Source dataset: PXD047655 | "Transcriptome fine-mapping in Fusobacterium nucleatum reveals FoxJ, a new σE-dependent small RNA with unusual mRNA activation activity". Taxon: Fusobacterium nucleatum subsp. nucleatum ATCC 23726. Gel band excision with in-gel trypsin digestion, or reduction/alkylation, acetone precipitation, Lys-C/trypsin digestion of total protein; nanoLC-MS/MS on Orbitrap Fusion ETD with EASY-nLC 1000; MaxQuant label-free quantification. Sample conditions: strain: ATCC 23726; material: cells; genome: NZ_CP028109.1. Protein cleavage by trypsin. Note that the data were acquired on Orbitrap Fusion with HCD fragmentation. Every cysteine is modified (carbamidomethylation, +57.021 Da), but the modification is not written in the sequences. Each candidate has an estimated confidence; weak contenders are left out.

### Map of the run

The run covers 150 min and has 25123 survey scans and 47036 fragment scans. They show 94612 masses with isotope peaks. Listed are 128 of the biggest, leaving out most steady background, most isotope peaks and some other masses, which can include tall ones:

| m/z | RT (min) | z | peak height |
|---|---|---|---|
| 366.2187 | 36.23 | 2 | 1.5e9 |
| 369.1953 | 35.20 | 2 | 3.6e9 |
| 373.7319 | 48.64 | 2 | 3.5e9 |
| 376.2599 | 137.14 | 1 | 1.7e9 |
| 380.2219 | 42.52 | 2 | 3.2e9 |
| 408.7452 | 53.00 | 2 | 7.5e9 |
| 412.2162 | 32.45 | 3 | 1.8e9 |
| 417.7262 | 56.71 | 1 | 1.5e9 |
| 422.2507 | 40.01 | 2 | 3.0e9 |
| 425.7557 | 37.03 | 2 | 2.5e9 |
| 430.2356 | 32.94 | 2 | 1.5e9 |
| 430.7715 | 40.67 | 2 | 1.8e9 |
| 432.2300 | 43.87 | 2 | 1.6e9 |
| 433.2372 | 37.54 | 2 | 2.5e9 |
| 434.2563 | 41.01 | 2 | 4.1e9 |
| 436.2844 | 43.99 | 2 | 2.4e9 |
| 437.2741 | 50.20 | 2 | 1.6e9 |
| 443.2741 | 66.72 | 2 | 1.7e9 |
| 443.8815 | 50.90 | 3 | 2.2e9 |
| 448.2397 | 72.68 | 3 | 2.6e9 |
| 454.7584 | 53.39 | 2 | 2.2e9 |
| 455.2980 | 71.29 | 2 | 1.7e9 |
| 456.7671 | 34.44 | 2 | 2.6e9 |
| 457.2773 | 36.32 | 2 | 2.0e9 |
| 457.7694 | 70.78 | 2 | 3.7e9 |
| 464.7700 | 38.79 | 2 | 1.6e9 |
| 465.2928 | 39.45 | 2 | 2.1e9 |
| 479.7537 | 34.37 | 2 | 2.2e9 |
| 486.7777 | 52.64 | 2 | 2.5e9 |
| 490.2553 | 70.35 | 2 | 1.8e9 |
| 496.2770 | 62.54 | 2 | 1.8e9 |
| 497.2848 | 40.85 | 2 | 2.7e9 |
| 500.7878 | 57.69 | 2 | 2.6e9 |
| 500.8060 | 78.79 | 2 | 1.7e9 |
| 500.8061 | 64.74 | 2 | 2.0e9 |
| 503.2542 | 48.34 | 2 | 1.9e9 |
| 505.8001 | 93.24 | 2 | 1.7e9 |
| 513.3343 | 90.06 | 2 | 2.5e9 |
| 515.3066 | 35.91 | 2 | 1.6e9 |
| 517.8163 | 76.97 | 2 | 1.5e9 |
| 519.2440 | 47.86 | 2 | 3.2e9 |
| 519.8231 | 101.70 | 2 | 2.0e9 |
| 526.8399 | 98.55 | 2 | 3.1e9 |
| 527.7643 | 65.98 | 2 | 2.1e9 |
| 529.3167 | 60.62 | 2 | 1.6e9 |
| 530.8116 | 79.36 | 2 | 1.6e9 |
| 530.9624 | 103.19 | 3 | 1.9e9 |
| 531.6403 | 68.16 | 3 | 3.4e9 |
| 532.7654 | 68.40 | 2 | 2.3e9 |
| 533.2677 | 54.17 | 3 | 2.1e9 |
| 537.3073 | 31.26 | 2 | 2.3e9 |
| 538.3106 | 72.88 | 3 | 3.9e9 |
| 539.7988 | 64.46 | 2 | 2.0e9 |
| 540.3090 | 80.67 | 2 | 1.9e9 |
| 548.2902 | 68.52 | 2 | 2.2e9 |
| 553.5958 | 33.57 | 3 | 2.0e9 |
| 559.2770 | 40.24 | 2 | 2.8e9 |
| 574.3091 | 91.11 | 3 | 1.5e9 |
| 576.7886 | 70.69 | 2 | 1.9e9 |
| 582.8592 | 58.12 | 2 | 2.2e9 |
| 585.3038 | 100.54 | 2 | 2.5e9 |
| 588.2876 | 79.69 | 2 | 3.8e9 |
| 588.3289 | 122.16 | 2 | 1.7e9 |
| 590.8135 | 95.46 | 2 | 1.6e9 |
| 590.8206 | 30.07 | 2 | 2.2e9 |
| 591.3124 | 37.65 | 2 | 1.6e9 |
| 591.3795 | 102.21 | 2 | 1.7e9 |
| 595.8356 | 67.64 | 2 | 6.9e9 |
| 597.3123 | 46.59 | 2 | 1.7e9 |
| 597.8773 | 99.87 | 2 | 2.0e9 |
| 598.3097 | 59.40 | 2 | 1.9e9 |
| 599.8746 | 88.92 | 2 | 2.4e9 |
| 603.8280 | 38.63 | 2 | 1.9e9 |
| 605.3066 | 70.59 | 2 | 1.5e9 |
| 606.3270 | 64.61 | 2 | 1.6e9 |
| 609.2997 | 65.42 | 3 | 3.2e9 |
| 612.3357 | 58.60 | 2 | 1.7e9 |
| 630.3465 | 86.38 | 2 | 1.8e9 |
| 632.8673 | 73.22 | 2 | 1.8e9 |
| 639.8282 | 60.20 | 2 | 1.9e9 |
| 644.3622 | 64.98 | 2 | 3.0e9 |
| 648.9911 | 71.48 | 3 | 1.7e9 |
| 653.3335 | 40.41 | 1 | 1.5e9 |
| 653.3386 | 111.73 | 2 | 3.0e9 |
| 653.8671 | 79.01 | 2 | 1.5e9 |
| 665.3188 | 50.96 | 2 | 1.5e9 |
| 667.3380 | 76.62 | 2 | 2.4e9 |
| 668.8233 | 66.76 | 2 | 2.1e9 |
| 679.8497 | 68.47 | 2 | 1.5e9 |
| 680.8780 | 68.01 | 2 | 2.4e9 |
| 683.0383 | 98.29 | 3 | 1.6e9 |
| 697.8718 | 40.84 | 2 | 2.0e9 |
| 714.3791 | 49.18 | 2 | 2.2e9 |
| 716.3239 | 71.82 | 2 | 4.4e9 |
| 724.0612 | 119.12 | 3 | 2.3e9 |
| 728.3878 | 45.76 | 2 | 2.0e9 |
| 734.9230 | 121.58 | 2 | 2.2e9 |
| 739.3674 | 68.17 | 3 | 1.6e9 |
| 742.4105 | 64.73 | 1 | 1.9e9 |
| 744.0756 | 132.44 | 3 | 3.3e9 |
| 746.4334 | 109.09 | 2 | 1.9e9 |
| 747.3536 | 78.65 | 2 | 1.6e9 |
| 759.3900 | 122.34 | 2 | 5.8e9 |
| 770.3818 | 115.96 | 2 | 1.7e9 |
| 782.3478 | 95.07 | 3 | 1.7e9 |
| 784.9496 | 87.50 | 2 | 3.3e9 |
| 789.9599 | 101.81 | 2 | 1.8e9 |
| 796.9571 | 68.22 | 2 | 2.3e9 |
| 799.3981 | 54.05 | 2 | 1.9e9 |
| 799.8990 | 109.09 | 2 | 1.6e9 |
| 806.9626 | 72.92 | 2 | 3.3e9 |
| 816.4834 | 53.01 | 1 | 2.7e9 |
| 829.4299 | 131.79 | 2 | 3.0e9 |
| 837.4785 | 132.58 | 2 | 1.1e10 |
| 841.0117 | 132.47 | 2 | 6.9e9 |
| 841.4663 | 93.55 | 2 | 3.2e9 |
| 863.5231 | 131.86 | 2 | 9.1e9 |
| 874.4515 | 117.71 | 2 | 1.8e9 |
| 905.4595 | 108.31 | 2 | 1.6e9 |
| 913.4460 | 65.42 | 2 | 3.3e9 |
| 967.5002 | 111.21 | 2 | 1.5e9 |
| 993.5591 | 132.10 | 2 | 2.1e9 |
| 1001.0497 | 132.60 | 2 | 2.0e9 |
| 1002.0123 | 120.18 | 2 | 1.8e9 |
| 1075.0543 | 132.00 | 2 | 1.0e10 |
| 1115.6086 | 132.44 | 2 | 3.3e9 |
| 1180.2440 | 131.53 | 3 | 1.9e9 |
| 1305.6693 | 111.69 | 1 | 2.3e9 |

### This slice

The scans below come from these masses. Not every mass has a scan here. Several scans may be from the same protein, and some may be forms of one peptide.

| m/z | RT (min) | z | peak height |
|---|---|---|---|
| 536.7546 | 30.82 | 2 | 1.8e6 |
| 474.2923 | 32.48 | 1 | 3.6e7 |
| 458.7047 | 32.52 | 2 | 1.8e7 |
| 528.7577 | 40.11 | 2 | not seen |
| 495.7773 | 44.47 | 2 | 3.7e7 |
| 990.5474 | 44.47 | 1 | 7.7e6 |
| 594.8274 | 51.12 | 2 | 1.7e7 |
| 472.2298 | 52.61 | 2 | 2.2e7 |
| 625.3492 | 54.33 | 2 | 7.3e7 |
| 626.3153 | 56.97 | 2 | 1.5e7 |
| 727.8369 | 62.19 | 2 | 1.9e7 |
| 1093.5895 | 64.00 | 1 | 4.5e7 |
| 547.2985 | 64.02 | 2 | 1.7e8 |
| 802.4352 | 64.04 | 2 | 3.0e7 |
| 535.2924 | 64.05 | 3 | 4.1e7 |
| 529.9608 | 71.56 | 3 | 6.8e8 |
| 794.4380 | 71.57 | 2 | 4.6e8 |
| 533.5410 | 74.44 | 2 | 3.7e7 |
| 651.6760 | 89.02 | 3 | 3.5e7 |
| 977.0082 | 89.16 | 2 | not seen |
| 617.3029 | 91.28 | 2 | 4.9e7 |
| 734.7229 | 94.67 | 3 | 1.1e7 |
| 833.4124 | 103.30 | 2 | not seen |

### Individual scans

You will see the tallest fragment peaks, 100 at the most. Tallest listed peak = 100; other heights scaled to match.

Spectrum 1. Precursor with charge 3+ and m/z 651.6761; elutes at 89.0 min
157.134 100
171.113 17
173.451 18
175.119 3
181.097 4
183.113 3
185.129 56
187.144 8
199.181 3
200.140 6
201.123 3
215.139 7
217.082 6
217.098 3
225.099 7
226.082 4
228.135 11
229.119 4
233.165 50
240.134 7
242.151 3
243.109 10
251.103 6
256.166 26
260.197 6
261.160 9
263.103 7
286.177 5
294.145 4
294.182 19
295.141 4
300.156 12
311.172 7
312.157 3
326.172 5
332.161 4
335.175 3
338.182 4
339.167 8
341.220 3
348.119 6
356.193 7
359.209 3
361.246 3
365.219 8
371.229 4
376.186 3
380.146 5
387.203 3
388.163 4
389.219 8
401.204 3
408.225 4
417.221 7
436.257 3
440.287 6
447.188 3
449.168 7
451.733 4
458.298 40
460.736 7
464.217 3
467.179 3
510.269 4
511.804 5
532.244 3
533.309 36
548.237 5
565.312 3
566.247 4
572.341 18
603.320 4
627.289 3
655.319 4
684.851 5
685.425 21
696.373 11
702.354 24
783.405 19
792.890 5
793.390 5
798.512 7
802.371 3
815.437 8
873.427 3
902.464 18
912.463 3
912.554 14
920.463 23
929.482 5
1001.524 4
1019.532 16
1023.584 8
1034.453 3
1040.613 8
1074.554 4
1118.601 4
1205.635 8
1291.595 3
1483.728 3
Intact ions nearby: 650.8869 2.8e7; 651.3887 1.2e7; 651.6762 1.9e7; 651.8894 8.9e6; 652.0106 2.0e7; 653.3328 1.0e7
Marked peaks:
157.134,a2
183.113,y3²⁺
185.129,b2
187.144,internal IT-CO
215.139,internal IT
217.082,internal TD
225.099,internal HS
240.134,internal PAA
251.103,internal YS
256.166,b3
286.177,internal AIT
294.182,y2
332.161,internal YPA
365.219,y3
380.146,internal TDY
387.203,internal PAAF
388.163,internal HSY
401.204,internal AITD
436.257,y4
451.733,y8-H2O²⁺
460.736,y8²⁺
467.179,internal TDYS
510.269,y9²⁺
533.309,y5
603.320,y11²⁺
684.851,y12²⁺
696.373,y6
783.405,y7
792.890,y14²⁺
793.390,y14²⁺ M+1
920.463,y8
1001.524,y9-H2O
1019.532,y9
1118.601,y10
1205.635,y11
1483.728,y13
Possible identities:
1. AIAITDYSVVHSYPAAFK: 99%
Protein: DNA polymerase III PolC-type (polC, D5RFY0)
Apparently also in the isolation window: FIQNILNPTLK (2+), giving y2 260.197, b2 261.160, y3 361.246, b3 389.219, y4 458.298, y5 572.341, y6 685.425, y7 798.512, y8 912.554, y9 1040.613

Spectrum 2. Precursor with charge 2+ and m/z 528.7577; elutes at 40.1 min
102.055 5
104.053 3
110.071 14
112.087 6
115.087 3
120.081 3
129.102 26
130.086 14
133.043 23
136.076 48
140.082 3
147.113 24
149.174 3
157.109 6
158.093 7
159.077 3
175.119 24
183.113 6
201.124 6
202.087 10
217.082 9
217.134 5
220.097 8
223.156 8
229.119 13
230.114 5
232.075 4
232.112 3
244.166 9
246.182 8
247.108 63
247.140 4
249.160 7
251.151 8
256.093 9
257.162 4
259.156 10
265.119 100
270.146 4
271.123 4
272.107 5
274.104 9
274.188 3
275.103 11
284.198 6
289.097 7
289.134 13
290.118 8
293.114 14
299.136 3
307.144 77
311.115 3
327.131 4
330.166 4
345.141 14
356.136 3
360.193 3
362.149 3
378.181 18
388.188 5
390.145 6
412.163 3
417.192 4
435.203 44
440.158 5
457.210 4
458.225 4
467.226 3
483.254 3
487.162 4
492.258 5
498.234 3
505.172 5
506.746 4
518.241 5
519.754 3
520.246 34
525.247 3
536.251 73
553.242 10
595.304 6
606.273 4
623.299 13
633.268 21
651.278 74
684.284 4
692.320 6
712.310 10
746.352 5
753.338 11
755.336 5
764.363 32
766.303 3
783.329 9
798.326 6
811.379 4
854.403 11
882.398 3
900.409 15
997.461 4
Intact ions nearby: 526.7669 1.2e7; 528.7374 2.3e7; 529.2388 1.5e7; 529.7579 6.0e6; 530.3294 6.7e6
Marked peaks:
104.053,immonium M
112.087,immonium R-NH3
120.081,immonium F
133.043,immonium C(cam)
157.109,y1-H2O
158.093,y1-NH3
175.119,y1
257.162,y2-NH3
274.188,y2
417.192,y3-NH3
492.258,b4
519.754,precursor-H2O²⁺
520.246,precursor-NH3²⁺
595.304,a5
606.273,b5-NH3
623.299,b5
753.338,y6
755.336,a6
766.303,b6-NH3
783.329,b6
854.403,a7
882.398,b7
900.409,y7
Possible identities:
1. RFTSMCVR: 90%
Protein: Putative TIGR00366 family protein (atoE, D5RCR9)
Apparently also in the isolation window: EYLDTGACK (2+), giving y1 147.113, b2 293.114, y2 307.144, y3 378.181, y4 435.203, y5 536.251, y6 651.278, y7 764.363

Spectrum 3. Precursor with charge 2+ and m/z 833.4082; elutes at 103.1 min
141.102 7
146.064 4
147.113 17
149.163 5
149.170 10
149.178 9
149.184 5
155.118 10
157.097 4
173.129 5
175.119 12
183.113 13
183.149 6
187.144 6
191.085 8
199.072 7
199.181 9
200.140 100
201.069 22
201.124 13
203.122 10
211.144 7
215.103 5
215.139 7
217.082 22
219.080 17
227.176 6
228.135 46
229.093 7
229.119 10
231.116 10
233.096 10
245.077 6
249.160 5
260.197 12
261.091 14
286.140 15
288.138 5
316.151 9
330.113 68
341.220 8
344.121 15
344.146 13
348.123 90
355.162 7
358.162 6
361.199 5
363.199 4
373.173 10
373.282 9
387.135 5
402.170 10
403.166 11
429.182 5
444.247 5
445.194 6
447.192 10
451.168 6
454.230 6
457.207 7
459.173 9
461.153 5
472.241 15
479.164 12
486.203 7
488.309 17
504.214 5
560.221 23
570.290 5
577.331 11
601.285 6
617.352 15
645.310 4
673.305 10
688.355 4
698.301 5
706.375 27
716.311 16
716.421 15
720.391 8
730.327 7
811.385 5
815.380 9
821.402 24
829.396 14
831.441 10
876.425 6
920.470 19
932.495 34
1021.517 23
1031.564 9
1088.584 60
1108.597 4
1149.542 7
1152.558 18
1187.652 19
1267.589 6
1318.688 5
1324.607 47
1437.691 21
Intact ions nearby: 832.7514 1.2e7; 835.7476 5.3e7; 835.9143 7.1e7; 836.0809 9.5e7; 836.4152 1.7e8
Marked peaks:
147.113,y1
191.085,a2
201.069,b2-H2O
219.080,b2
260.197,y2
288.138,internal MVG
316.151,internal VTD
330.113,b3-H2O
344.146,internal DVE
348.123,b3
358.162,internal EDI
373.173,internal GVTD
373.282,y3
445.194,internal TDVE
447.192,internal SEMV
451.168,a4
459.173,internal DVED
461.153,b4-H2O
479.164,b4
488.309,y4
560.221,b5-H2O
617.352,y5
716.311,b7-H2O
716.421,y6
831.441,y7
932.495,y8
1031.564,y9
1088.584,y10
1187.652,y11
1318.688,y12
Possible identities:
1. MSEMVGVTDVEDIIK: 50%
2. MSEMVGVTDVEDLIK: 50%
I/L variants: identical fragment masses.
Protein: DNA polymerase III PolC-type (polC, D5RFY0)

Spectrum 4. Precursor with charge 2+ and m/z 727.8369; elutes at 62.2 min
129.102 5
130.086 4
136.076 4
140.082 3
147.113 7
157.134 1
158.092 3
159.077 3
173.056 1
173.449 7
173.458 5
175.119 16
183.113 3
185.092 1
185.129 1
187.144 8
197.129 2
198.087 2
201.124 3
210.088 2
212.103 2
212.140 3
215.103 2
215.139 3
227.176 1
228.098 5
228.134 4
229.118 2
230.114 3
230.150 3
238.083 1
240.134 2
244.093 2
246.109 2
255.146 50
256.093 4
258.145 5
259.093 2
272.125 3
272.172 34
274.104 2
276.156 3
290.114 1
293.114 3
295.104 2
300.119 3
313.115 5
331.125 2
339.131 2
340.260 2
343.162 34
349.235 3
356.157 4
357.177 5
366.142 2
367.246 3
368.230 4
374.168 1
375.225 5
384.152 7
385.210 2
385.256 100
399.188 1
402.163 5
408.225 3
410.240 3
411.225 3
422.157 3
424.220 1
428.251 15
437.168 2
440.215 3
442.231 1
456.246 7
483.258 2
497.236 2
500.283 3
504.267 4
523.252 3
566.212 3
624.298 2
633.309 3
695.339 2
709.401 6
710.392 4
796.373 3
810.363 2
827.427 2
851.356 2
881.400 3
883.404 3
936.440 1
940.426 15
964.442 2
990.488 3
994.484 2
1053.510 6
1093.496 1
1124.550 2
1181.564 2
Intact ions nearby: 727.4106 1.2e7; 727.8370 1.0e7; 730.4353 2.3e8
Marked peaks:
129.102,y1-H2O
130.086,y1-NH3
136.076,immonium Y
147.113,y1
173.056,b2
246.109,a3
256.093,b3-H2O
258.145,y2-H2O
274.104,b3
276.156,y2
313.115,b4-H2O
331.125,b4
374.168,a5
375.225,y3
384.152,b5-H2O
402.163,b5
497.236,b6-H2O
504.267,y4
633.309,y5
796.373,y6
883.404,y7
940.426,y8
1053.510,y9
1124.550,y10
1181.564,y11
Possible identities:
1. DGTGALGSYEEVEK: 99%
Protein: DNA polymerase III PolC-type (polC, D5RFY0)

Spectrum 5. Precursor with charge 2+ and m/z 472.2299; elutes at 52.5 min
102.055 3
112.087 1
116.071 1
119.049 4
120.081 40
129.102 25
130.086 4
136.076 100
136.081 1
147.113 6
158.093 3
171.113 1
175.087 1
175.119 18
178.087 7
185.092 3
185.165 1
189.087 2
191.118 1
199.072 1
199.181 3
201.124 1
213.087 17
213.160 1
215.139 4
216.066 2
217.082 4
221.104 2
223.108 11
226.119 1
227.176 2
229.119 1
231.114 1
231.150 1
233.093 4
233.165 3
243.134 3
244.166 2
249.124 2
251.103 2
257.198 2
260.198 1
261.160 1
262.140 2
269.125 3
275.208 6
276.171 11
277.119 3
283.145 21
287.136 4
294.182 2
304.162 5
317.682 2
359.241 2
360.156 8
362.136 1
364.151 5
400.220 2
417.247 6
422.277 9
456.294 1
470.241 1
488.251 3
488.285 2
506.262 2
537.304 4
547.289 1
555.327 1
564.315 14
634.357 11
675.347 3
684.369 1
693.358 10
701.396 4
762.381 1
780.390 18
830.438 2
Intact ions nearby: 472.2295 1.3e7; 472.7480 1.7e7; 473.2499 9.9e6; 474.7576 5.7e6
Marked peaks:
102.055,immonium E
112.087,immonium R-NH3
120.081,immonium F
136.076,immonium Y
158.093,y1-NH3
175.119,y1
189.087,internal SE-CO
199.072,internal SE-H2O
215.139,internal IE-CO
217.082,internal SE
223.108,a2
233.093,b2-H2O
233.165,internal FI-CO
243.134,internal IE
249.124,internal EF-CO
251.103,b2
261.160,internal FI
277.119,internal EF
287.136,y2-NH3
304.162,y2
362.136,b3-H2O
364.151,internal SEF
400.220,y3-NH3
417.247,y3
547.289,y4-NH3
564.315,y4
675.347,y5-H2O
693.358,y5
762.381,y6-H2O
780.390,y6
Possible identities:
1. YSEFIER: 99%
Protein: DNA polymerase III PolC-type (polC, D5RFY0)

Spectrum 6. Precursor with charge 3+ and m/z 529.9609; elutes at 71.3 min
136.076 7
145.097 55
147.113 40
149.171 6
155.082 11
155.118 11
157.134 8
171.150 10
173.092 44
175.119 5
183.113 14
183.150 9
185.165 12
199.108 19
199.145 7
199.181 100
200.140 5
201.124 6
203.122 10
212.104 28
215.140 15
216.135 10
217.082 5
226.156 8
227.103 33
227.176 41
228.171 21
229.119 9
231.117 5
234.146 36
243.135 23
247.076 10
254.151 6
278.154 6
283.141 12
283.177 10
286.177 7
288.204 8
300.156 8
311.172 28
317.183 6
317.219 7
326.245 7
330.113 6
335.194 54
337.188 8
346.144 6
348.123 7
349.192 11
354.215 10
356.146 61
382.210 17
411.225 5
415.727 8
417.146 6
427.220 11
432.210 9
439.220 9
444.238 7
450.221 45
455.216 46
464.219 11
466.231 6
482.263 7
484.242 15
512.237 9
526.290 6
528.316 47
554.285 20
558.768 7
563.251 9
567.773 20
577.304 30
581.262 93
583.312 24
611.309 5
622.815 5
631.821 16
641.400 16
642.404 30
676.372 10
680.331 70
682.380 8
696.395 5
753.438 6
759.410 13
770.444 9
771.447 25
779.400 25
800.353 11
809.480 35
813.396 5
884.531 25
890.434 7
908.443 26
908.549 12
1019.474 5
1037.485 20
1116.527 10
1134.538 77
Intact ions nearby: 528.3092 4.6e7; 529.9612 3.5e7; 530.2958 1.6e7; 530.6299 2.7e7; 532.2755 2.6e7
Marked peaks:
147.113,y1
171.150,internal VV-CO
199.108,internal PE-CO
199.145,internal VV
199.181,a2
201.124,internal EV-CO
203.122,internal VM-CO
216.135,y2-H2O
217.082,internal DT
226.156,internal KP
227.103,internal PE
227.176,b2
228.171,internal VK
229.119,internal EV
231.117,internal VM
234.146,y2
247.076,internal MD
317.183,y3-H2O
326.245,b3
330.113,internal MDT-H2O
335.194,y3
346.144,internal VMD
348.123,internal MDT
356.146,internal PEE
432.210,y4-H2O
450.221,y4
455.216,internal PEEV
484.242,internal KPEE
554.285,internal PEEVV
558.768,y10-H2O²⁺
563.251,y5-H2O
567.773,y10²⁺
581.262,y5
622.815,y11-H2O²⁺
631.821,y11²⁺
680.331,y6
779.400,y7
809.480,b7
890.434,y8-H2O
908.443,y8
908.549,b8
1019.474,y9-H2O
1037.485,y9
1116.527,y10-H2O
1134.538,y10
Possible identities:
1. LLVKPEEVVMDTSK: 99%
Protein: Putative TIGR00366 family protein (atoE, D5RCR9)

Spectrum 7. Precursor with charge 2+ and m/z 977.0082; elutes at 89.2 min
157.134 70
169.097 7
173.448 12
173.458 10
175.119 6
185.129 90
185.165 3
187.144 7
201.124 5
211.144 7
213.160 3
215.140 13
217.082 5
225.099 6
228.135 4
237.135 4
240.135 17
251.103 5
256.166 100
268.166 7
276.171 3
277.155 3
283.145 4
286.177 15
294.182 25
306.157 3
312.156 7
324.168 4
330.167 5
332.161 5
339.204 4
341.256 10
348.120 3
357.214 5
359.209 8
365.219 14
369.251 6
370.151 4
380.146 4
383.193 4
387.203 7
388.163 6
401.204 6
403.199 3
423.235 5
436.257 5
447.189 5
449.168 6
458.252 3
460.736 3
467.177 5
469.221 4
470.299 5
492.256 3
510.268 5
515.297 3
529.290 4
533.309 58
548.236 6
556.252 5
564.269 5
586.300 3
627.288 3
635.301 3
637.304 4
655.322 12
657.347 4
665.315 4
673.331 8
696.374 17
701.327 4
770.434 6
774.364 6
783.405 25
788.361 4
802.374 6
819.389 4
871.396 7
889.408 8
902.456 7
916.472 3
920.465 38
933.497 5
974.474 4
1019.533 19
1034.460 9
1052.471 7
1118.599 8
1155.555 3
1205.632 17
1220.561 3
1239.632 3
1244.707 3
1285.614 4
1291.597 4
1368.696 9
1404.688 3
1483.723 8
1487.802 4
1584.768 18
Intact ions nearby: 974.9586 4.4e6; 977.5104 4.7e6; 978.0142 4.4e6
Same neutral mass as scan 1, in a different charge state and at about the same time. The peaks in common include scan 1's y6, y7, y8, y9, y9²⁺, y10, y11 and y13.
Marked peaks:
157.134,a2
169.097,internal PA
185.129,b2
187.144,internal IT-CO
215.140,internal IT
217.082,internal TD
225.099,internal HS
237.135,internal VH
240.135,internal PAA
251.103,internal YS
256.166,b3
268.166,internal AIT-H2O
276.171,y2-H2O
277.155,y2-NH3
286.177,internal AIT
294.182,y2
306.157,internal VHS-H2O
312.156,internal ITD-H2O
324.168,internal VHS
330.167,internal ITD
332.161,internal YPA
341.256,a4
365.219,y3
369.251,b4
370.151,internal HSY-H2O
380.146,internal TDY
387.203,internal PAAF
388.163,internal HSY
401.204,internal AITD
403.199,internal YPAA
423.235,internal SVVH
436.257,y4
467.177,internal TDYS
470.299,b5
510.268,y9²⁺
533.309,y5
696.374,y6
783.405,y7
902.456,y8-H2O
916.472,b9-H2O
920.465,y8
1019.533,y9
1118.599,y10
1205.632,y11
1239.632,b12-H2O
1368.696,y12
1483.723,y13
1584.768,y14
Possible identities:
1. AIAITDYSVVHSYPAAFK: 99%
Protein: DNA polymerase III PolC-type (polC, D5RFY0)

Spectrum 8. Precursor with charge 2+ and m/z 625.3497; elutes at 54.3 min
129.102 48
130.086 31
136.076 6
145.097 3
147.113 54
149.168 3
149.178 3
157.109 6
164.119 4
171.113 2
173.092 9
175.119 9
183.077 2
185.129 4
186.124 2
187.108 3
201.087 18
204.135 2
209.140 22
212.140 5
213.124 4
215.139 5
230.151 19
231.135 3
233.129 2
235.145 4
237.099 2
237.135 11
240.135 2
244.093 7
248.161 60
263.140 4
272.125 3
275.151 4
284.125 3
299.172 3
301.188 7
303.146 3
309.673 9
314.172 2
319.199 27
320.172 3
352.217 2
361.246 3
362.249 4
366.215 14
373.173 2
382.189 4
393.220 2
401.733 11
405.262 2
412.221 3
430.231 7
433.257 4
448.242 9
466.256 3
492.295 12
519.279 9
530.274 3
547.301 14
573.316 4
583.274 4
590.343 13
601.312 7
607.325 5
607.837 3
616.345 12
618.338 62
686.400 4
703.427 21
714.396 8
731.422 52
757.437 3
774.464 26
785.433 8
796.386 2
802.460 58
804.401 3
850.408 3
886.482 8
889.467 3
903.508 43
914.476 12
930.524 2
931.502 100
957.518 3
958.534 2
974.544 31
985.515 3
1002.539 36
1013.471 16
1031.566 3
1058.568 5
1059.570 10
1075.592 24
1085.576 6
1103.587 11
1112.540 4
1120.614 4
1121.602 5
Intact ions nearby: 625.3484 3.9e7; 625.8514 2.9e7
Marked peaks:
129.102,y1-H2O
130.086,y1-NH3
136.076,immonium Y
145.097,internal AT-CO
147.113,y1
173.092,internal AT
183.077,internal AE-H2O
185.129,internal AL
201.087,internal AE
230.151,y2-H2O
231.135,y2-NH3
248.161,y2
272.125,internal AEA
299.172,internal LNA
301.188,y3-H2O
303.146,b2-NH3
309.673,b5²⁺
314.172,internal LAE
319.199,y3
320.172,b2
366.215,b6²⁺
373.173,internal AEAT
393.220,b7-NH3²⁺
401.733,b7²⁺
405.262,a3
430.231,y4-H2O
433.257,b3
448.242,y4
466.256,b8²⁺
519.279,y5
530.274,b4-NH3
547.301,b4
590.343,a5
601.312,b5-NH3
616.345,precursor-H2O²⁺
618.338,b5
703.427,a6
714.396,b6-NH3
731.422,b6
774.464,a7
785.433,b7-NH3
802.460,b7
903.508,a8
914.476,b8-NH3
930.524,y9
931.502,b8
974.544,a9
985.515,b9-NH3
1002.539,b9
1075.592,a10
1085.576,b10-H2O
1103.587,b10
Possible identities:
1. RYLNALAEATK: 99%
Protein: Putative TIGR00366 family protein (atoE, D5RCR9)
Apparently also in the isolation window: HVYQDDIGFR (2+), giving y1 175.119, b2 237.135, y4 492.295, y5 607.325, y7 850.408, y8 1013.471, y9 1112.540

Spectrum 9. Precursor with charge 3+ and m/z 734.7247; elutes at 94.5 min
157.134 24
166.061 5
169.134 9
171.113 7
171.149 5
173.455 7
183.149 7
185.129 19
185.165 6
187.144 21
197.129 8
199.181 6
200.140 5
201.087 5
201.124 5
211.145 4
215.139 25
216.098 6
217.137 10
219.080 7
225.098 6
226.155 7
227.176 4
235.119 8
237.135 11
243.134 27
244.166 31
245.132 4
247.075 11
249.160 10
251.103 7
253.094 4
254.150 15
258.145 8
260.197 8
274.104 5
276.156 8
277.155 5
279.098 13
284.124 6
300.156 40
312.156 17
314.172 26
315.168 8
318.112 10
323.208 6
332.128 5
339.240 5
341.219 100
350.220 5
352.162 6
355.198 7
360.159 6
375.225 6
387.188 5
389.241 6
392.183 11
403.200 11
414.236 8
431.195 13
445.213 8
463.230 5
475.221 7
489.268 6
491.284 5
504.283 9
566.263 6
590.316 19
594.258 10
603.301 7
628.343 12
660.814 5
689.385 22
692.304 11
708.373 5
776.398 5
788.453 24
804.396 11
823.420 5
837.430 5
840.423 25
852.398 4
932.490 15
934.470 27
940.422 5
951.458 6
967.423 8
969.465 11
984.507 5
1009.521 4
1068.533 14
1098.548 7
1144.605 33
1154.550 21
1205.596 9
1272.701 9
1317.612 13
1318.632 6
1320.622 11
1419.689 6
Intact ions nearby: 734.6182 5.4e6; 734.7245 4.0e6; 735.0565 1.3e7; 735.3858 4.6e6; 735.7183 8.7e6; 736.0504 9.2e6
Marked peaks:
157.134,a2
171.113,y3²⁺
185.129,b2
226.155,y2-H2O
244.166,y2
258.145,internal SGI
274.104,internal ESG
284.124,internal PEG
300.156,b3
318.112,internal ADM
323.208,y3-H2O
339.240,internal IKP
341.219,y3
360.159,internal DMI
387.188,internal IESG
403.200,a4
431.195,b4
504.283,y4
594.258,internal PEGFY
628.343,y11-NH3²⁺
708.373,y6
934.470,y8
1009.521,y18²⁺
1144.605,y10
1272.701,y11
Possible identities:
1. IADMIESGIKPIPEGFYPPK: 99%
Protein: DNA polymerase III PolC-type (polC, D5RFY0)
Apparently also in the isolation window: LTFTPHIDGGDYVVVTNVEK (3+), giving b2 215.139, y2 276.156, y3 375.225, y4 489.268, y5 590.316, y6 689.385, y7 788.453, b11 1154.550, b12 1317.612

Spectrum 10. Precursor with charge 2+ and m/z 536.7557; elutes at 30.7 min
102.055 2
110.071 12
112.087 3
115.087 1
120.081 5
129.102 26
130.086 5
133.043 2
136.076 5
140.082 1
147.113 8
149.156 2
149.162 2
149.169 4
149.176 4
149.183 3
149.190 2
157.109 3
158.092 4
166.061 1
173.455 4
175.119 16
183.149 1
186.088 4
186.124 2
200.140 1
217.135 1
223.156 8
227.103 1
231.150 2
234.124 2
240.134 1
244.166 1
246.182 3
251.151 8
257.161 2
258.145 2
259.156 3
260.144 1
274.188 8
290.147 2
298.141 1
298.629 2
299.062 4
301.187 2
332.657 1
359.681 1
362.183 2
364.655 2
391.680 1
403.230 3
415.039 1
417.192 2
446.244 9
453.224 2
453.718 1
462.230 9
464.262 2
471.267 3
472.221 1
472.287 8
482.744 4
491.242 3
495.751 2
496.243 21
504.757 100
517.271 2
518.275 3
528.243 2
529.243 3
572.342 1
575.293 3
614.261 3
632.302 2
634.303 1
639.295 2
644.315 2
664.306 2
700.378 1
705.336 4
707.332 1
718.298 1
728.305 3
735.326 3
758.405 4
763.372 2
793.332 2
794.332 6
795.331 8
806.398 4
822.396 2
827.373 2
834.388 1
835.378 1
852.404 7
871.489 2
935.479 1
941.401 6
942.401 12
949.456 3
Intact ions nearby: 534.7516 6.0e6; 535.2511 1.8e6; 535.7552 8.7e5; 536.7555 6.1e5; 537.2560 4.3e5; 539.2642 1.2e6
Against scan 2, this peptide measures about 16.00 Da heavier. The peaks in common include scan 2's y1 and y2. Shifted by that mass: scan 2's b5 to 639.295.
Marked peaks:
112.087,immonium R-NH3
120.081,immonium F
133.043,immonium C(cam)
157.109,y1-H2O
158.092,y1-NH3
175.119,y1
257.161,y2-NH3
274.188,y2
417.192,y3-NH3
504.757,precursor-CH4SO²⁺
528.243,precursor-NH3²⁺
575.293,b5-CH4SO
639.295,b5
705.336,y6-CH4SO
735.326,b6-CH4SO
834.388,b7-CH4SO
852.404,y7-CH4SO
Possible identities:
1. RFTSM(+15.99)CVR: 90%
Protein: Putative TIGR00366 family protein (atoE, D5RCR9)

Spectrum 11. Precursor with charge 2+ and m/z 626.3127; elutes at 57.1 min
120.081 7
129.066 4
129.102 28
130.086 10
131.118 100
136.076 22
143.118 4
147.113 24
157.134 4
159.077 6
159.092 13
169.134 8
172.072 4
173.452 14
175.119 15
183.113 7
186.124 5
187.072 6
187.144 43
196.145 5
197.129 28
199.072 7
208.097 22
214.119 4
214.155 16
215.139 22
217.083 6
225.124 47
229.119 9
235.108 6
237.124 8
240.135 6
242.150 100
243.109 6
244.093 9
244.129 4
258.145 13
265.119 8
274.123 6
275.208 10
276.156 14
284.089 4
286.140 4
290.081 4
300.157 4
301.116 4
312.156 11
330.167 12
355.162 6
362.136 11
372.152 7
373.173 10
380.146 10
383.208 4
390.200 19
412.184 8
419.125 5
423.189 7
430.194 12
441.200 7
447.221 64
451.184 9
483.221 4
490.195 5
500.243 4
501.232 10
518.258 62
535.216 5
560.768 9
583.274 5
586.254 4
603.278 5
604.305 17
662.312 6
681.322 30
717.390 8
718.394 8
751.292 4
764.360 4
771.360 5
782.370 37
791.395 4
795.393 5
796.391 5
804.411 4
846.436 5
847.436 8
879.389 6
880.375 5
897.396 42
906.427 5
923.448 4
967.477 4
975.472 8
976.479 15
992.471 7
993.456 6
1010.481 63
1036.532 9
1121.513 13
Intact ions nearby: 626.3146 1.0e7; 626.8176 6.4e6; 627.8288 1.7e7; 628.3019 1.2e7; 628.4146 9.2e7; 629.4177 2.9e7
Marked peaks:
129.066,internal AG
129.102,y1-H2O
130.086,y1-NH3
136.076,immonium Y
147.113,y1
172.072,internal GN
199.072,internal DT-H2O
214.155,a2
217.083,internal DT
225.124,b2-NH3
229.119,internal LD
235.108,internal YA
237.124,internal TY-CO
242.150,b2
243.109,internal AGN
244.093,internal NE
258.145,y2-H2O
265.119,internal TY
276.156,y2
301.116,internal GNE
312.156,internal LDT-H2O
330.167,internal LDT
362.136,internal DTY-H2O
372.152,internal AGNE
373.173,y3-NH3
380.146,internal DTY
390.200,y3
430.194,y4-NH3
447.221,y4
451.184,internal DTYA
500.243,y5-H2O
501.232,y5-NH3
518.258,y5
560.768,y10-H2O²⁺
681.322,y6
764.360,y7-H2O
782.370,y7
879.389,y8-H2O
880.375,y8-NH3
897.396,y8
976.479,b9
992.471,y9-H2O
993.456,y9-NH3
1010.481,y9
1121.513,y10-NH3
Possible identities:
1. LQLDTYAGNEK: 99%
Protein: DNA polymerase III PolC-type (polC, D5RFY0)

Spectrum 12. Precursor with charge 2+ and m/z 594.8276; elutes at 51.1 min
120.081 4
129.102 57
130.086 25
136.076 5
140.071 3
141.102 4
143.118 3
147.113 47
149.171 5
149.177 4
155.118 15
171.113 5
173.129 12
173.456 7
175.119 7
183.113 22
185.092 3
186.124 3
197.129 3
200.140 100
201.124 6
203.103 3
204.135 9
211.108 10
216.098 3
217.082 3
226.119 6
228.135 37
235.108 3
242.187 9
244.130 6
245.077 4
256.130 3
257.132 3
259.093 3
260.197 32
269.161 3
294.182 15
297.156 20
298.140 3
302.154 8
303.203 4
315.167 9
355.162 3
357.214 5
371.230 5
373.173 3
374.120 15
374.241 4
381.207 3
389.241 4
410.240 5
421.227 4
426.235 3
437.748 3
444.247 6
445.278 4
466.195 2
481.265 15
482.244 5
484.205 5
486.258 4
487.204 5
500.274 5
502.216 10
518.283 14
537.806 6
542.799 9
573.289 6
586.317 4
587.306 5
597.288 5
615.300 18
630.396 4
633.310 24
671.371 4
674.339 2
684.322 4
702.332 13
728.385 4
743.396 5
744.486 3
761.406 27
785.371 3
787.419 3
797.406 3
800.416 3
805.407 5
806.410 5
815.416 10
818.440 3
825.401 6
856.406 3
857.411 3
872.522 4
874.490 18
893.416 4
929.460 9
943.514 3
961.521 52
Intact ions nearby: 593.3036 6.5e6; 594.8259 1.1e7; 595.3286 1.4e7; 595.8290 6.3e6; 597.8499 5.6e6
Marked peaks:
129.102,y1-H2O
130.086,y1-NH3
147.113,y1
173.129,internal LS-CO
183.113,internal LS-H2O
200.140,a2
201.124,internal LS
211.108,b2-NH3
217.082,internal DE-CO
228.135,b2
242.187,y2-H2O
244.130,internal KD
245.077,internal DE
259.093,internal EE
260.197,y2
297.156,b3-H2O
298.140,b3-NH3
315.167,b3
355.162,internal KDE-H2O
357.214,internal LKD
371.230,y3-H2O
373.173,internal KDE
374.120,internal DEE
381.207,y6²⁺
389.241,y3
410.240,b4-H2O
437.748,y7²⁺
444.247,internal SLKD
481.265,y8²⁺
486.258,internal LKDE
487.204,internal DEEI
500.274,y4-H2O
502.216,internal KDEE
518.283,y4
537.806,y9²⁺
586.317,precursor-NH3²⁺
615.300,y5-H2O
633.310,y5
671.371,b6
743.396,y6-H2O
761.406,y6
800.416,b7
874.490,y7
929.460,b8
943.514,y8-H2O
961.521,y8
Possible identities:
1. NLSLKDEEIK: 99%
Protein: DNA polymerase III PolC-type (polC, D5RFY0)

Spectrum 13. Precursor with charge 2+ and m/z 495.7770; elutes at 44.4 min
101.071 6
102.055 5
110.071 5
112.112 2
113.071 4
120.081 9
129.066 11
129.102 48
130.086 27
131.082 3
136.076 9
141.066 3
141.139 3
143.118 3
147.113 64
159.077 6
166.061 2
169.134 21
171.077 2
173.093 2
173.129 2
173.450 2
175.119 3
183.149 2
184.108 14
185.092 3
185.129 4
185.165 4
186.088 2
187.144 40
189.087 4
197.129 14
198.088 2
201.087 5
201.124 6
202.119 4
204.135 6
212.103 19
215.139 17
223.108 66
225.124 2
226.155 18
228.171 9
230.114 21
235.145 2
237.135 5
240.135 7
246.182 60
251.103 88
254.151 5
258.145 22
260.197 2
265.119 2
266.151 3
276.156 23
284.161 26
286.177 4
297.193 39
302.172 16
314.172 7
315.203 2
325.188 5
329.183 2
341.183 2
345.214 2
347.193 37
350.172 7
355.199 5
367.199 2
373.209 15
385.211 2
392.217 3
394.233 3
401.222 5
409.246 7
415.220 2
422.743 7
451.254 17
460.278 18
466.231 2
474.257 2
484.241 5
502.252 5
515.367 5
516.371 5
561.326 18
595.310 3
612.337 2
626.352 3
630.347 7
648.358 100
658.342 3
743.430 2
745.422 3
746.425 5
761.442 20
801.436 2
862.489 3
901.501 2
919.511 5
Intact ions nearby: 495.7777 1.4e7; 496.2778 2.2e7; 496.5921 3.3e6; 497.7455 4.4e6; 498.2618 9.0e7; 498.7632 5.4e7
Marked peaks:
101.071,a2
102.055,immonium E
129.066,b2
129.102,y1-H2O
130.086,y1-NH3
147.113,y1
202.119,a3
212.103,b3-H2O
230.114,b3
258.145,y2-H2O
276.156,y2
284.161,internal TIS-H2O
286.177,internal TLA
302.172,internal TIS
314.172,internal LAE
325.188,b4-H2O
329.183,y3-H2O
347.193,y3
373.209,internal STLA
415.220,internal TLAE
422.743,y8-H2O²⁺
451.254,y9-H2O²⁺
460.278,y4
561.326,y5
626.352,b7-H2O
630.347,y6-H2O
648.358,y6
743.430,y7-H2O
761.442,y7
862.489,y8
901.501,y9-H2O
919.511,y9
Possible identities:
1. AGTISTLAEK: 99%
Protein: DNA polymerase III PolC-type (polC, D5RFY0)

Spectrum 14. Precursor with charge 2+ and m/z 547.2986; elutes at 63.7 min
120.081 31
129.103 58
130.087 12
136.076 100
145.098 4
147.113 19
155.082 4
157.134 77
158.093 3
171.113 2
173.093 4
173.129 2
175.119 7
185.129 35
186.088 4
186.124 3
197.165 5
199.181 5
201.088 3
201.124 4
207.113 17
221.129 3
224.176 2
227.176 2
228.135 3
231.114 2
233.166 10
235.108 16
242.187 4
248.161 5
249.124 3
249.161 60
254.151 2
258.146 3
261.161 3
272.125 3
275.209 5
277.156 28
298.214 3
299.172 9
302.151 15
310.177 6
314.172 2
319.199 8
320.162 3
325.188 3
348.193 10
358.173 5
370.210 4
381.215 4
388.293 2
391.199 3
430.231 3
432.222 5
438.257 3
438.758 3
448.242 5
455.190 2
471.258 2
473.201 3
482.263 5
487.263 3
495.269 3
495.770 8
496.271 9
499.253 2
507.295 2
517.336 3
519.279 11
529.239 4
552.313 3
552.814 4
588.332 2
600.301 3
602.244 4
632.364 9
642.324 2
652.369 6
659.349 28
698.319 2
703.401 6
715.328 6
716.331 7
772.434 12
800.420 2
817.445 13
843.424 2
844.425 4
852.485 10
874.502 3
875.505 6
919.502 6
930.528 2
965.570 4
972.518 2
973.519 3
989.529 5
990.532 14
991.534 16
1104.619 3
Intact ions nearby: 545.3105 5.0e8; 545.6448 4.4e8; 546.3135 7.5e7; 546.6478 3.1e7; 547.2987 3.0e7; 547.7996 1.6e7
Against scan 8, the neutral mass is about 156.10 Da lighter. The peaks in common include that scan's y1, y2, y3, y4, y5 and y9. Shifted by that mass: scan 8's b3 to 277.156 (b2 here), b4 to 391.199 (b3 here).
Marked peaks:
129.103,y1-H2O
130.087,y1-NH3
136.076,immonium Y
147.113,y1
248.161,y2
249.161,a2
272.125,internal AEA
277.156,b2
299.172,internal LNA
314.172,internal LAE
319.199,y3
370.210,internal NALA
391.199,b3
430.231,y4-H2O
448.242,y4
519.279,y5
632.364,y6
703.401,y7
800.420,y8-NH3
817.445,y8
930.528,y9
Possible identities:
1. YLNALAEATK: 99%
Protein: Putative TIGR00366 family protein (atoE, D5RCR9)

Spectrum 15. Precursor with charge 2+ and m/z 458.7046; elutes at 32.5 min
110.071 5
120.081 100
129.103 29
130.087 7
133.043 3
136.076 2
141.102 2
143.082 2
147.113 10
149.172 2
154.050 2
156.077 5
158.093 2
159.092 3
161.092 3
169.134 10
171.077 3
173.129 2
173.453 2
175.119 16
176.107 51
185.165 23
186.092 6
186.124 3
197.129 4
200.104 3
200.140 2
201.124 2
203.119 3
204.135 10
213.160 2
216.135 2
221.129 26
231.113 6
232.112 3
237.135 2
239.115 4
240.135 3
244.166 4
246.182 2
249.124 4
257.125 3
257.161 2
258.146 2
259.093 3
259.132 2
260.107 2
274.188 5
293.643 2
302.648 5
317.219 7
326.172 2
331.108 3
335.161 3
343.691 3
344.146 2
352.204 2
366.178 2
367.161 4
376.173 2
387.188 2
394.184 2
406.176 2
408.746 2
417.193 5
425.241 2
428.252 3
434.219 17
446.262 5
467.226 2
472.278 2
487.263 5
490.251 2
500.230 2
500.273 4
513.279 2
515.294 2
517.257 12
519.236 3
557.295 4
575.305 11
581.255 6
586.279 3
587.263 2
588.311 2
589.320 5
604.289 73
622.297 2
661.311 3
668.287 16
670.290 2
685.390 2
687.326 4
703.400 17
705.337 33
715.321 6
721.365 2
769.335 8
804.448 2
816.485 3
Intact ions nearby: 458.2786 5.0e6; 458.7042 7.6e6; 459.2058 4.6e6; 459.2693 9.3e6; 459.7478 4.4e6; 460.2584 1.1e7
Marked peaks:
120.081,immonium F
133.043,immonium C(cam)
158.093,y1-NH3
175.119,y1
221.129,a2
231.113,b2-H2O
249.124,b2
257.161,y2-NH3
274.188,y2
417.193,y3-NH3
434.219,y3
517.257,y4-CH4SO
581.255,y4
604.289,y5-CH4SO
668.287,y5
705.337,y6-CH4SO
769.335,y6
Possible identities:
1. FTSM(+15.99)CVR: 99%
Protein: Putative TIGR00366 family protein (atoE, D5RCR9)

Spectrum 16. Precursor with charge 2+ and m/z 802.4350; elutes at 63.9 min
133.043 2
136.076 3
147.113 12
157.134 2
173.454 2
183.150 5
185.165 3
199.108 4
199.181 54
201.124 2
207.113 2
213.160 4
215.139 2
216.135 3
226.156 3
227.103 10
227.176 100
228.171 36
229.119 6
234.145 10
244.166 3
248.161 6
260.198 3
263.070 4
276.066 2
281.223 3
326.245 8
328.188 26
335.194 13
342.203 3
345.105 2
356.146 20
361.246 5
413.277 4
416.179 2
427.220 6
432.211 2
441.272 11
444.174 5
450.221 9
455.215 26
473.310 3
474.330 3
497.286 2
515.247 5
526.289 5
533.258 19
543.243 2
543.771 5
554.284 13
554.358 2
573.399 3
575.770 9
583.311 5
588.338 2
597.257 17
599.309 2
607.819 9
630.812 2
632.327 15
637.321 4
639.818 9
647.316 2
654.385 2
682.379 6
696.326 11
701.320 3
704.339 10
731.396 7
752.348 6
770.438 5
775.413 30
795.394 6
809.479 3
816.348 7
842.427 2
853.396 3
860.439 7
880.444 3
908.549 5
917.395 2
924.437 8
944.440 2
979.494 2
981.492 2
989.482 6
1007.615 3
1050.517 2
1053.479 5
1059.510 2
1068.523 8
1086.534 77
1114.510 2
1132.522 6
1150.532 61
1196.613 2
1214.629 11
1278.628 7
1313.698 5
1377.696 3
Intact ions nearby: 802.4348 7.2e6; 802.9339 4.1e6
Compared with scan 6, this peptide measures about 15.99 Da heavier. The peaks in common include scan 6's b2, b3, b7, b8, y1, y2, y3 and y4. Moved by the same mass: scan 6's y5 to 597.257, y6 to 696.326, y7 to 795.394, y8 to 924.437, y9 to 1053.479.
Marked peaks:
147.113,y1
185.165,internal LV-CO
199.108,internal PE-CO
199.181,a2
201.124,internal EV-CO
213.160,internal LV
216.135,y2-H2O
226.156,internal KP
227.103,internal PE
227.176,b2
228.171,internal VK
229.119,internal EV
234.145,y2
263.070,internal M(+15.99)D
326.245,b3
328.188,internal EVV
335.194,y3
356.146,internal PEE
432.211,y4-H2O
450.221,y4
455.215,internal PEEV
533.258,y5-CH4SO
543.771,y10-CH4SO²⁺
554.284,internal PEEVV
575.770,y10²⁺
597.257,y5
607.819,y11-CH4SO²⁺
630.812,y11-H2O²⁺
632.327,y6-CH4SO
639.818,y11²⁺
696.326,y6
701.320,internal PEEVVM(+15.99)
731.396,y7-CH4SO
770.438,precursor-CH4SO²⁺
795.394,y7
809.479,b7
860.439,y8-CH4SO
908.549,b8
924.437,y8
989.482,y9-CH4SO
1007.615,b9
1053.479,y9
1086.534,y10-CH4SO
1132.522,y10-H2O
1150.532,y10
1214.629,y11-CH4SO
1278.628,y11
1313.698,y12-CH4SO
1377.696,y12
Possible identities:
1. LLVKPEEVVM(+15.99)DTSK: 99%
Protein: Putative TIGR00366 family protein (atoE, D5RCR9)

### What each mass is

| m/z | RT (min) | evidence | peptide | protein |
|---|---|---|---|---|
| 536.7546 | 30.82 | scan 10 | RFTSM(+15.99)CVR | atoE |
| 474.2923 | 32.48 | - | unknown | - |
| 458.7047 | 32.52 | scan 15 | FTSM(+15.99)CVR | atoE |
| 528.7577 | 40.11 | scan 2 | RFTSMCVR | atoE |
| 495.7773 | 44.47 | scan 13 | AGTISTLAEK | polC |
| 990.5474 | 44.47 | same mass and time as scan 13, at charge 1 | AGTISTLAEK | polC |
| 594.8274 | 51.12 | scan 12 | NLSLKDEEIK | polC |
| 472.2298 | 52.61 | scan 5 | YSEFIER | polC |
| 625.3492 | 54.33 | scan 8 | RYLNALAEATK | atoE |
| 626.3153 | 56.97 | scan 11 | LQLDTYAGNEK | polC |
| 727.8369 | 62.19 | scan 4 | DGTGALGSYEEVEK | polC |
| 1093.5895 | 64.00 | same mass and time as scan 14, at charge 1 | YLNALAEATK | atoE |
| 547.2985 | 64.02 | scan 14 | YLNALAEATK | atoE |
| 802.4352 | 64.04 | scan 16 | LLVKPEEVVM(+15.99)DTSK | atoE |
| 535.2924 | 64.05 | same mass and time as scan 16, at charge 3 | LLVKPEEVVM(+15.99)DTSK | atoE |
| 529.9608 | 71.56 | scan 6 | LLVKPEEVVMDTSK | atoE |
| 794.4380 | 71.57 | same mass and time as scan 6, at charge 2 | LLVKPEEVVMDTSK | atoE |
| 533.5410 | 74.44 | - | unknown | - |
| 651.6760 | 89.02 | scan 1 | AIAITDYSVVHSYPAAFK | polC |
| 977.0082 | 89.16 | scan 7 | AIAITDYSVVHSYPAAFK | polC |
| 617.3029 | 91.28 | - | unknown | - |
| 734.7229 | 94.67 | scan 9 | IADMIESGIKPIPEGFYPPK | polC |
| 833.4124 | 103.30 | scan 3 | MSEMVGVTDVEDIIK (I or L uncertain) | polC |

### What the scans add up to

- Scans 1, 3, 4, 5, 7, 9, 11, 12 and 13: 8 peptides of DNA polymerase III PolC-type (polC, D5RFY0). These scans cover residues 82-91, 300-310, 344-358, 367-384, 714-727, 813-832, 933-939 and 1009-1018 of its 1454 residues.
- Scans 2, 6, 8, 10, 14, 15 and 16: 5 peptides of Putative TIGR00366 family protein (atoE, D5RCR9). These scans cover residues 13-20, 233-246 and 304-314 of its 458 residues.